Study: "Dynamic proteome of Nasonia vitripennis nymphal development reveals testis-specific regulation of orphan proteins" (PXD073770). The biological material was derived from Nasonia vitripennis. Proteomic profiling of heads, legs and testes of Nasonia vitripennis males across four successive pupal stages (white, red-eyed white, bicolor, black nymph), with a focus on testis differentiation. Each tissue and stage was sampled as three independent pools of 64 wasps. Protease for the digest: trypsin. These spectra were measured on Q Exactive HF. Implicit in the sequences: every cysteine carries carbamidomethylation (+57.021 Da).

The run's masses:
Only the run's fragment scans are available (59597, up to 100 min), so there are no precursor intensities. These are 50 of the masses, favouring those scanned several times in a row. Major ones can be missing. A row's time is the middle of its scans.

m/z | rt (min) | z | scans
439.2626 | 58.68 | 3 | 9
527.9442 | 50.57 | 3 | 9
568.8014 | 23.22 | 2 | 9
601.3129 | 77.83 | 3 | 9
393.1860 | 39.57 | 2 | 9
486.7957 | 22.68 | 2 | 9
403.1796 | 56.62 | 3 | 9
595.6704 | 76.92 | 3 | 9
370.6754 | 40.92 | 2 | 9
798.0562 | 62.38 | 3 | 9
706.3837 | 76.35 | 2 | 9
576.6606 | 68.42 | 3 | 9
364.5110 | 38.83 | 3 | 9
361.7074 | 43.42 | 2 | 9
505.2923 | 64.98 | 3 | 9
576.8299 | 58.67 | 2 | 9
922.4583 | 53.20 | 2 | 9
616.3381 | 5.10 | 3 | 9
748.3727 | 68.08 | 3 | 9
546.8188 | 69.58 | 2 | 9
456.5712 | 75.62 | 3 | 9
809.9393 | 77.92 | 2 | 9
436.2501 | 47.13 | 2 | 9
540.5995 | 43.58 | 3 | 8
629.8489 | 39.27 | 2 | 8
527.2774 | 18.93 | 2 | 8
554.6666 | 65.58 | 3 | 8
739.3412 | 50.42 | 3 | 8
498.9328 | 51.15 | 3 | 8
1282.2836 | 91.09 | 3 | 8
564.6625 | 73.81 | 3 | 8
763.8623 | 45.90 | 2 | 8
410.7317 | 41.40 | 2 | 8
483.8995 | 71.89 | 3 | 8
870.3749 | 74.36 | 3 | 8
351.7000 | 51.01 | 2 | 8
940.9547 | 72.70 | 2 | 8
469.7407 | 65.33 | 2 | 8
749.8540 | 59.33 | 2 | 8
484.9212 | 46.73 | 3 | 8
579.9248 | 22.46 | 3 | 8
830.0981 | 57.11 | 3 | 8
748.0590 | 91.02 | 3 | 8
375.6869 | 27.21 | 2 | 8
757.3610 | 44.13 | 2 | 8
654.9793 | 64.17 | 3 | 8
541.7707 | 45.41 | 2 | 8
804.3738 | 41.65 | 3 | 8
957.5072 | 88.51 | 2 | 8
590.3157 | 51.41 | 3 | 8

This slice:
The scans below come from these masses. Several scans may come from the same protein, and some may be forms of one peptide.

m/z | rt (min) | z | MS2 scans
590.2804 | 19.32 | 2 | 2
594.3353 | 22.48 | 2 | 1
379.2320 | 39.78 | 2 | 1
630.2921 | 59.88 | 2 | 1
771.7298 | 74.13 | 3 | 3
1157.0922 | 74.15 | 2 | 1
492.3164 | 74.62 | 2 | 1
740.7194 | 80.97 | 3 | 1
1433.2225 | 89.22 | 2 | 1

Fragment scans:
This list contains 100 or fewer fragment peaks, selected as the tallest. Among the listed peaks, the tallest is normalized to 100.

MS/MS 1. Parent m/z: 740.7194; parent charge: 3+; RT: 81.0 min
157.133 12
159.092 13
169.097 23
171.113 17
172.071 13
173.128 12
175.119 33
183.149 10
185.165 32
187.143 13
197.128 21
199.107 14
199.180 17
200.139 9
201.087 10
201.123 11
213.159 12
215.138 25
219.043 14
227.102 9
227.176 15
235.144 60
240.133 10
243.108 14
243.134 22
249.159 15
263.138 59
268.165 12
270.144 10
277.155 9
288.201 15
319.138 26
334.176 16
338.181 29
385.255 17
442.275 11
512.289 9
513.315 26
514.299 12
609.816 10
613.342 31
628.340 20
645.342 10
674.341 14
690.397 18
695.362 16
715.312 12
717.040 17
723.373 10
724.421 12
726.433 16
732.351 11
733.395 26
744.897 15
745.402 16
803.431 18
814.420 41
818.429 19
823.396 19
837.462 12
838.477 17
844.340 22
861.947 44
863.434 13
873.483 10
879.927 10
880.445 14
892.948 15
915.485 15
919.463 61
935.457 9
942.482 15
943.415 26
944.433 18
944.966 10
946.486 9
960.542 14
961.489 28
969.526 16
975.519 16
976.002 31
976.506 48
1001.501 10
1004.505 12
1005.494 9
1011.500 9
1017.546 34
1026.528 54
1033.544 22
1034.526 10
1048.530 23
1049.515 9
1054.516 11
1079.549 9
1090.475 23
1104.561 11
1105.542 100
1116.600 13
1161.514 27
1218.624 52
Sequence: APTLDSFVNSFSNRLEAPVR (prob. 0.90)
Peak identities: 175.119 = y1 | 442.275 = y4 | 695.362 = y12^2 | 744.897 = y13^2 | 818.429 = y14^2 | 861.947 = y15^2 | 919.463 = y16^2 | 976.002 = y17^2 | 1026.528 = y18^2 | 717.040 = y19^3 | 169.097 = b2 | 270.144 = b3 | 732.351 = b7 | 277.155 = y5-H2O^2 | 512.289 = y9-H2O^2 | 745.402 = y13^2 iso1 | 976.506 = y17^2 iso1
Looks chimeric with: VYIGSFWDQPLR, 2+, precursor 740.88. Ions: 263.138 = b2 | 288.201 = y2 | 385.255 = y3 | 513.315 = y4 | 628.340 = y5 | 814.420 = y6 | 961.489 = y7 | 1105.542 = y9 | 1218.624 = y10

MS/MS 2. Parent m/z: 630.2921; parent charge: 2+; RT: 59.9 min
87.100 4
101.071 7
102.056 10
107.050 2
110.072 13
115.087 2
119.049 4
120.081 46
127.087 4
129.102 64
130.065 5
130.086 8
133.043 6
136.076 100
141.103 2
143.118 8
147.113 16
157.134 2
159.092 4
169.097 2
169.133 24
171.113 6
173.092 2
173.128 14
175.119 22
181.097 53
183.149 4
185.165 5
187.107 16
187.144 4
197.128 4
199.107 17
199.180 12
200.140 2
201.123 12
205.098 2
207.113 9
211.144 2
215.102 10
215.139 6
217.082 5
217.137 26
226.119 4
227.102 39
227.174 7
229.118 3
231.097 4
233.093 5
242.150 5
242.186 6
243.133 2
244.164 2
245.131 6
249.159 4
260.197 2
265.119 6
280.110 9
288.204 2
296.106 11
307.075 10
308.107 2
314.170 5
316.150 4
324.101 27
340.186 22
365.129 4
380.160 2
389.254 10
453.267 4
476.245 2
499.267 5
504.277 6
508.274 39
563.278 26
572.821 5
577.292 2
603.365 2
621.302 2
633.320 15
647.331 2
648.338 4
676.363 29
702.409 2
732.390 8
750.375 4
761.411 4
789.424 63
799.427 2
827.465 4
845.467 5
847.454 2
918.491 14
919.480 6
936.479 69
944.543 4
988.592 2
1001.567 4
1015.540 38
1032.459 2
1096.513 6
Sequence: YCFGVEDTLR (prob. 0.99)
Peak identities: 175.119 = y1 | 288.204 = y2 | 389.254 = y3 | 504.277 = y4 | 633.320 = y5 | 732.390 = y6 | 936.479 = y8 | 1096.513 = y9 | 324.101 = b2 | 296.106 = a2 | 365.129 = internal CFG | 102.056 = imm. E | 120.081 = imm. F | 133.043 = imm. C(cam) | 136.076 = imm. Y
Looks chimeric with: LMPEIISTAER, 2+, precursor 630.34. Ions: 245.131 = b2 | 476.245 = y4 | 563.278 = y5 | 676.363 = y6 | 918.491 = y8 | 1015.540 = y9

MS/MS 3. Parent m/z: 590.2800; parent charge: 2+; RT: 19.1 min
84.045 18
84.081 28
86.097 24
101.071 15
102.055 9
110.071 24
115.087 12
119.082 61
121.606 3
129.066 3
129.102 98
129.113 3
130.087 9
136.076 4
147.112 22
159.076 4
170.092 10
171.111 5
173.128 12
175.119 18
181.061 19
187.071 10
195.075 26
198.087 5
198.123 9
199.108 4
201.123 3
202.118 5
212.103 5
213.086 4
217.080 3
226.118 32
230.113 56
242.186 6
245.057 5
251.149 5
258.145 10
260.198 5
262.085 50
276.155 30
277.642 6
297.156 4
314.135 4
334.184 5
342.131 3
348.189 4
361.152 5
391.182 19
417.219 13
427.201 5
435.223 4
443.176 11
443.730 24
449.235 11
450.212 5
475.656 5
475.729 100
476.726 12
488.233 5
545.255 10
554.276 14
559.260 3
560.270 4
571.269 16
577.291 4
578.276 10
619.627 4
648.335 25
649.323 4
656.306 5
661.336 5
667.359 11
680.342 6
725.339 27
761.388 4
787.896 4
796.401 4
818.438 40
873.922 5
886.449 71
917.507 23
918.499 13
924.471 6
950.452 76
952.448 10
Sequence: TQPQFQQM[+15.9949]R (prob. 0.99)
Peak identities: 175.119 = y1 | 450.212 = y3 | 578.276 = y4 | 725.339 = y5 | 427.201 = y6^2 | 950.452 = y7 | 475.729 = y7^2 | 230.113 = b2 | 661.336 = y5-CH4SO | 886.449 = y7-CH4SO | 443.730 = y7-CH4SO^2 | 212.103 = b2-H2O | 213.086 = b2-NH3 | 202.118 = a2 | 84.045 = imm. Q-NH3 | 101.071 = imm. Q | 129.113 = imm. R
Looks chimeric with: NM[+15.9949]VGIAQTGSGK, 2+, precursor 589.80. Ions: 147.112 = y1 | 262.085 = b2 | 348.189 = y4 | 361.152 = b3 | 449.235 = y5 | 577.291 = y6 | 648.335 = y7 | 818.438 = y9 | 917.507 = y10

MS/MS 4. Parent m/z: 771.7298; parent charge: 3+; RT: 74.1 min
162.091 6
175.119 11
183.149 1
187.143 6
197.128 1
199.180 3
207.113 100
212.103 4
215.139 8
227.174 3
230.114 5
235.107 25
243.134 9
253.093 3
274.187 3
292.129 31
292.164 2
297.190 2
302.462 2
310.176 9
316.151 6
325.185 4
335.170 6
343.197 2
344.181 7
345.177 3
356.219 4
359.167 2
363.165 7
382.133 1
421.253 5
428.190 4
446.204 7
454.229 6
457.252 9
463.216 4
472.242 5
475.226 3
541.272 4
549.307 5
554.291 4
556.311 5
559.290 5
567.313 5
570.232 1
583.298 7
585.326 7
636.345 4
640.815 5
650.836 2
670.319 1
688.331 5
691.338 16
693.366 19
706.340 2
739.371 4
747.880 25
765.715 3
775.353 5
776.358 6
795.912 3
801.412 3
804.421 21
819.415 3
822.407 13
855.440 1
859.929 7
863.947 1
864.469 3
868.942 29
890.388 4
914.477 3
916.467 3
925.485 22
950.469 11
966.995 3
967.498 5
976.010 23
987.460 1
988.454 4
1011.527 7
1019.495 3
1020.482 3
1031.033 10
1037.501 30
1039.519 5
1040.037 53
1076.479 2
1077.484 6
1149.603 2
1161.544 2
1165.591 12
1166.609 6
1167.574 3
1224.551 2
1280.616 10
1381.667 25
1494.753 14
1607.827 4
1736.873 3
Sequence: SFGATLEIITDKSQEGSQFVR (prob. 0.99)
Peak identities: 175.119 = y1 | 274.187 = y2 | 421.253 = y3 | 549.307 = y4 | 636.345 = y5 | 693.366 = y6 | 822.407 = y7 | 950.469 = y8 | 1037.501 = y9 | 1165.591 = y10 | 583.298 = y10^2 | 1280.616 = y11 | 640.815 = y11^2 | 1381.667 = y12 | 691.338 = y12^2 | 1494.753 = y13 | 747.880 = y13^2 | 1607.827 = y14 | 804.421 = y14^2 | 1736.873 = y15 | 868.942 = y15^2 | 925.485 = y16^2 | 976.010 = y17^2 | 1011.527 = y18^2 | 1040.037 = y19^2 | 235.107 = b2 | 292.129 = b3 | 363.165 = b4 | 706.340 = b7 | 819.415 = b8 | 1019.495 = y9-H2O | 739.371 = y13-NH3^2 | 795.912 = y14-NH3^2 | 859.929 = y15-H2O^2 | 966.995 = y17-H2O^2 | 967.498 = y17-NH3^2 | 1031.033 = y19-H2O^2 | 446.204 = b5-H2O | 559.290 = b6-H2O | 688.331 = b7-H2O | 801.412 = b8-H2O | 207.113 = a2 | 335.170 = a4 | 765.715 = precursor-H2O^3 | 187.143 = internal TL-CO | 197.128 = internal TL-H2O | 199.180 = internal II-CO | 212.103 = internal GAT-H2O | 215.139 = internal TL | 227.174 = internal II | 230.114 = internal GAT | 243.134 = internal LE | 343.197 = internal GATL | 344.181 = internal TLE | 345.177 = internal TDK | 356.219 = internal LEI

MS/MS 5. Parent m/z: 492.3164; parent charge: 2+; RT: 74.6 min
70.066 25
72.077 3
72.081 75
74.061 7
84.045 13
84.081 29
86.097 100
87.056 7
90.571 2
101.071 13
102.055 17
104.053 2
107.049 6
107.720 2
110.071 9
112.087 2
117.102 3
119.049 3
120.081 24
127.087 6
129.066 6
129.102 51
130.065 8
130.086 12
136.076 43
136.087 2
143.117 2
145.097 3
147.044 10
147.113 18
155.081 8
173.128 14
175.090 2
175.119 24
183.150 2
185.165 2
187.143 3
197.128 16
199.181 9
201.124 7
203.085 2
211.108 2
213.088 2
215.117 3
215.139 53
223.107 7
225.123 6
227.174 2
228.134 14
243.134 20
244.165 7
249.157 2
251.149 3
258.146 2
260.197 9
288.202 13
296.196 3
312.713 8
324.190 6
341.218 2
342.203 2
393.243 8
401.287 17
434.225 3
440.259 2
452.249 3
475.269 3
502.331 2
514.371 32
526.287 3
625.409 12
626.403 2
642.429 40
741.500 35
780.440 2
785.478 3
Sequence: EIVQLLLR (prob. 0.99)
Peak identities: 175.119 = y1 | 288.202 = y2 | 401.287 = y3 | 514.371 = y4 | 642.429 = y5 | 741.500 = y6 | 243.134 = b2 | 342.203 = b3 | 625.409 = y5-NH3 | 225.123 = b2-H2O | 324.190 = b3-H2O | 452.249 = b4-H2O | 102.055 = a1 | 215.139 = a2 | 199.181 = internal LL-CO | 227.174 = internal LL | 228.134 = internal VQ | 341.218 = internal IVQ | 72.081 = imm. V | 84.045 = imm. E-H2O | 86.097 = imm. L/I | 101.071 = imm. Q | 112.087 = imm. R-NH3

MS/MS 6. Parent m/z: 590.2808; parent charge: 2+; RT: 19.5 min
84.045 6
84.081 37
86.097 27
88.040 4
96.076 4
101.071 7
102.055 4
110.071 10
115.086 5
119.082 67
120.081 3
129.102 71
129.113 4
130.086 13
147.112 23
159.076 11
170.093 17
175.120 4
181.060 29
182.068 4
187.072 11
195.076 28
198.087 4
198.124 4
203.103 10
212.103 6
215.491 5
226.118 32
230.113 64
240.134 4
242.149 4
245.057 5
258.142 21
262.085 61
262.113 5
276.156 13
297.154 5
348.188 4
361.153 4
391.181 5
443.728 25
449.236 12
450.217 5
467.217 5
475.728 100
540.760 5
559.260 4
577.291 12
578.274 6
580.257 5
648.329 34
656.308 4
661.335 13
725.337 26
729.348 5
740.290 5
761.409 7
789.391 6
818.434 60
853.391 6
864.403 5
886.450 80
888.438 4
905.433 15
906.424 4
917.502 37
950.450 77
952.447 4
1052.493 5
The same precursor as scan 3 and at about the same time. Shared peaks include scan 3's b2, y1, y3, y4, y5, y7 and y7^2.
Sequence: TQPQFQQM[+15.9949]R (prob. 0.99)
Peak identities: 175.120 = y1 | 450.217 = y3 | 578.274 = y4 | 725.337 = y5 | 853.391 = y6 | 950.450 = y7 | 475.728 = y7^2 | 230.113 = b2 | 886.450 = y7-CH4SO | 443.728 = y7-CH4SO^2 | 467.217 = y7-NH3^2 | 212.103 = b2-H2O | 84.045 = imm. Q-NH3 | 101.071 = imm. Q | 120.081 = imm. F | 129.113 = imm. R
Looks chimeric with: NM[+15.9949]VGIAQTGSGK, 2+, precursor 589.80. Ions: 147.112 = y1 | 262.085 = b2 | 348.188 = y4 | 361.153 = b3 | 449.236 = y5 | 577.291 = y6 | 648.329 = y7 | 761.409 = y8 | 818.434 = y9 | 917.502 = y10

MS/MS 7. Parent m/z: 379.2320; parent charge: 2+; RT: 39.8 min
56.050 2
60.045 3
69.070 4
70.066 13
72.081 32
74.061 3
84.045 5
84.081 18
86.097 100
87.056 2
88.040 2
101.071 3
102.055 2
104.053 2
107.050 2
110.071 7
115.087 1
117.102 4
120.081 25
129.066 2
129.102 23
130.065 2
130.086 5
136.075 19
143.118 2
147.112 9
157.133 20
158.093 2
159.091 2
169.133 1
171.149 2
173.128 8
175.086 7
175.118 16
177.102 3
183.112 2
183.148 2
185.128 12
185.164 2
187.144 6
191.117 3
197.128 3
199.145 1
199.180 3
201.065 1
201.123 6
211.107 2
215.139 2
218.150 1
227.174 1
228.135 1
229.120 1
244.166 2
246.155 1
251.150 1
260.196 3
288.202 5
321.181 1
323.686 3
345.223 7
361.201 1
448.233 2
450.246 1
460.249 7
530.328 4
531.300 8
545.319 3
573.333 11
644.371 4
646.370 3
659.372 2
Sequence: LALDVAR (prob. 0.99)
Peak identities: 175.118 = y1 | 246.155 = y2 | 345.223 = y3 | 460.249 = y4 | 573.333 = y5 | 644.371 = y6 | 185.128 = b2 | 158.093 = y1-NH3 | 157.133 = a2 | 201.123 = internal LD-CO | 229.120 = internal LD | 72.081 = imm. V | 86.097 = imm. L/I | 88.040 = imm. D

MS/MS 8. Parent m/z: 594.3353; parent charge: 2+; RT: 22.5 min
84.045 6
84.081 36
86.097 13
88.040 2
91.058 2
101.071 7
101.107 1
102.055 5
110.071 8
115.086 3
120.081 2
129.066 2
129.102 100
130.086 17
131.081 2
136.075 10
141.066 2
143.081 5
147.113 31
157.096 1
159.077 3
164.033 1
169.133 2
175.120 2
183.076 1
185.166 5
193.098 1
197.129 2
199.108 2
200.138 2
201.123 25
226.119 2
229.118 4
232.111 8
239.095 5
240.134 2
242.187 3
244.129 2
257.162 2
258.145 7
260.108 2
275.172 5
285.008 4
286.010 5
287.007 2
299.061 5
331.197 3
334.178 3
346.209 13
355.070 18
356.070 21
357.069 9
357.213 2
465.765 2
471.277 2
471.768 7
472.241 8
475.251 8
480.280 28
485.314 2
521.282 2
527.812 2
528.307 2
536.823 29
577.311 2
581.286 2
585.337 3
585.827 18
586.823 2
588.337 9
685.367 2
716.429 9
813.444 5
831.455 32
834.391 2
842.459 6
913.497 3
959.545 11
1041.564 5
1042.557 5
Sequence: DLKDKIEAQK (prob. 0.99)
Peak identities: 147.113 = y1 | 275.172 = y2 | 346.209 = y3 | 475.251 = y4 | 588.337 = y5 | 716.429 = y6 | 831.455 = y7 | 959.545 = y8 | 480.280 = y8^2 | 536.823 = y9^2 | 229.118 = b2 | 357.213 = b3 | 472.241 = b4 | 842.459 = b7 | 913.497 = b8 | 1041.564 = b9 | 521.282 = b9^2 | 129.102 = y1-H2O | 130.086 = y1-NH3 | 257.162 = y2-H2O | 258.145 = y2-NH3 | 813.444 = y7-H2O | 471.277 = y8-H2O^2 | 471.768 = y8-NH3^2 | 527.812 = y9-H2O^2 | 528.307 = y9-NH3^2 | 88.040 = a1 | 201.123 = a2 | 585.827 = precursor-NH3^2 | 242.187 = internal LK | 244.129 = internal KD | 84.045 = imm. E-H2O | 84.081 = imm. K-NH3 | 86.097 = imm. L/I | 101.071 = imm. Q | 101.107 = imm. K | 102.055 = imm. E

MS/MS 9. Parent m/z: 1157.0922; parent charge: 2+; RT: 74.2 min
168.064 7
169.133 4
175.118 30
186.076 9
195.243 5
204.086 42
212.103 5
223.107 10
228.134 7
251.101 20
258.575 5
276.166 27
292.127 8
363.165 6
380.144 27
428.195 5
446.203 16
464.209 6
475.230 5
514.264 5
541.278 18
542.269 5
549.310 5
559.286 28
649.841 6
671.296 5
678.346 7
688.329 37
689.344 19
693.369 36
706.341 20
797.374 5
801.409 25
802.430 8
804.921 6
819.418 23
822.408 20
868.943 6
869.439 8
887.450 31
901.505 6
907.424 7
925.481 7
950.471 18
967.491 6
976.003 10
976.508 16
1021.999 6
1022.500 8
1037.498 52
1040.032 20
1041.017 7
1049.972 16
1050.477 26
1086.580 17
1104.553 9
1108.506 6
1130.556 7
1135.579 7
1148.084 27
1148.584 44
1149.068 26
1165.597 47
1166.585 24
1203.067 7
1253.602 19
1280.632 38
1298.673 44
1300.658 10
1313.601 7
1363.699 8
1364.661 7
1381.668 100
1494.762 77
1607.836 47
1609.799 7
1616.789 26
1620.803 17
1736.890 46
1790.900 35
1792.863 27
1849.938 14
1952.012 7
The same neutral mass as scan 4, in a different charge state and at about the same time. Shared peaks include scan 4's y12, y13, y14, y15, y15^2, y16^2, y17^2 and y19^2.
Sequence: SFGATLEIITDKSQEGSQFVR (prob. 0.99)
Peak identities: 175.118 = y1 | 549.310 = y4 | 693.369 = y6 | 822.408 = y7 | 950.471 = y8 | 1037.498 = y9 | 1165.597 = y10 | 1280.632 = y11 | 1381.668 = y12 | 1494.762 = y13 | 1607.836 = y14 | 1736.890 = y15 | 868.943 = y15^2 | 1849.938 = y16 | 925.481 = y16^2 | 976.003 = y17^2 | 1040.032 = y19^2 | 292.127 = b3 | 363.165 = b4 | 464.209 = b5 | 706.341 = b7 | 819.418 = b8 | 1148.584 = b11 | 1363.699 = b13 | 1620.803 = b15 | 1364.661 = y12-NH3 | 967.491 = y17-NH3^2 | 1104.553 = y20-H2O^2 | 446.203 = b5-H2O | 559.286 = b6-H2O | 688.329 = b7-H2O | 801.409 = b8-H2O | 1130.556 = b11-H2O | 678.346 = a7 | 1148.084 = precursor-H2O^2 | 869.439 = y15^2 iso1 | 976.508 = y17^2 iso1

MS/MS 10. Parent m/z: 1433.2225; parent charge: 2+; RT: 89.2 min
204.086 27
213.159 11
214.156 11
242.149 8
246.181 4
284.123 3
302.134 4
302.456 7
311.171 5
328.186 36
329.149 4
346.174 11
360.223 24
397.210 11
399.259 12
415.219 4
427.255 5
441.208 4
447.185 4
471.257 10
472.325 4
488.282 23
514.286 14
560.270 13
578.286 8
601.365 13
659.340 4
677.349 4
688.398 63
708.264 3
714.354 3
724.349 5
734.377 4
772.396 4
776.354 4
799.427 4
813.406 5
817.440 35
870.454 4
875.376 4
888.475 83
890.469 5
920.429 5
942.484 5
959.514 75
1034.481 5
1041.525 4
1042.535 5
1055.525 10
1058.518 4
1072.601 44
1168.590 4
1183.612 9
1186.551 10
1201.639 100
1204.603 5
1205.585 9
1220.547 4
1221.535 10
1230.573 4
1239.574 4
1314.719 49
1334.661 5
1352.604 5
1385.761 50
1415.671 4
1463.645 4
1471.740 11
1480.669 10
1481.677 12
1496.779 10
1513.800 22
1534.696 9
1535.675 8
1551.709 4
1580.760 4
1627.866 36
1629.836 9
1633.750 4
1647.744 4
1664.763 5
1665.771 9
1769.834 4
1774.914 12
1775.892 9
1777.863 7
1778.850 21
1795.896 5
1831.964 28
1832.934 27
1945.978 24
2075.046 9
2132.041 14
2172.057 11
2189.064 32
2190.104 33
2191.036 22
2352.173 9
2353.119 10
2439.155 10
Sequence: LVDVSYGGENGFNQAIELAAESLQNVK (prob. 0.99)
Peak identities: 246.181 = y2 | 360.223 = y3 | 488.282 = y4 | 601.365 = y5 | 688.398 = y6 | 817.440 = y7 | 888.475 = y8 | 959.514 = y9 | 1072.601 = y10 | 1201.639 = y11 | 1314.719 = y12 | 1385.761 = y13 | 1513.800 = y14 | 1627.866 = y15 | 1774.914 = y16 | 1831.964 = y17 | 1945.978 = y18 | 2075.046 = y19 | 2132.041 = y20 | 2189.064 = y21 | 2352.173 = y22 | 2439.155 = y23 | 213.159 = b2 | 328.186 = b3 | 427.255 = b4 | 514.286 = b5 | 677.349 = b6 | 734.377 = b7 | 920.429 = b9 | 1034.481 = b10 | 1352.604 = b13 | 1480.669 = b14 | 1551.709 = b15 | 1664.763 = b16 | 471.257 = y4-NH3 | 799.427 = y7-H2O | 870.454 = y8-H2O | 942.484 = y9-NH3 | 1183.612 = y11-H2O | 1496.779 = y14-NH3 | 2172.057 = y21-NH3 | 659.340 = b6-H2O | 1220.547 = b12-H2O | 1221.535 = b12-NH3 | 1463.645 = b14-NH3 | 1534.696 = b15-NH3 | 1647.744 = b16-NH3 | 399.259 = a4 | 214.156 = internal LQ-CO | 242.149 = internal LQ | 284.123 = internal DVS-H2O | 302.134 = internal DVS | 1481.677 = b14 iso1 | 1665.771 = b16 iso1

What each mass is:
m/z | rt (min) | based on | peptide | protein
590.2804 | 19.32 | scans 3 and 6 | TQPQFQQM[+15.9949]R | UV excision repair protein RAD23 (A0A7M7GG87)
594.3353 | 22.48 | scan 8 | DLKDKIEAQK | UV excision repair protein RAD23 (A0A7M7GG87)
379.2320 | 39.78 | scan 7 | LALDVAR | Protein kinase domain-containing protein (A0A7M7G9Q6)
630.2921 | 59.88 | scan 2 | YCFGVEDTLR | Eukaryotic peptide chain release factor subunit 1 (A0A7M7H6Y0)
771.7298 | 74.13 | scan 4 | SFGATLEIITDKSQEGSQFVR | Eukaryotic peptide chain release factor subunit 1 (A0A7M7H6Y0)
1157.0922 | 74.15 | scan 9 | SFGATLEIITDKSQEGSQFVR | Eukaryotic peptide chain release factor subunit 1 (A0A7M7H6Y0)
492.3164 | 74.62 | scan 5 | EIVQLLLR | Protein kinase domain-containing protein (A0A7M7G9Q6)
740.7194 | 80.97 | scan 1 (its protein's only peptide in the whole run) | APTLDSFVNSFSNRLEAPVR | Bax inhibitor 1 (A0A7M7GAF7) (rests on one peptide)
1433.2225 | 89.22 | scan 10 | LVDVSYGGENGFNQAIELAAESLQNVK | Eukaryotic peptide chain release factor subunit 1 (A0A7M7H6Y0)

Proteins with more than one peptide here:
- Scans 2, 4, 9 and 10: 3 peptides of Eukaryotic peptide chain release factor subunit 1 (100118208, A0A7M7H6Y0). These scans cover residues 253-279, 301-310 and 384-404 of its 437 residues.
- Scans 3, 6 and 8: 2 peptides of UV excision repair protein RAD23 (A0A7M7GG87). These scans cover residues 25-34 and 239-247 of its 377 residues.
- Scans 5 and 7: 2 peptides of Protein kinase domain-containing protein (100116422, A0A7M7G9Q6). These scans cover residues 81-88 and 294-300 of its 449 residues.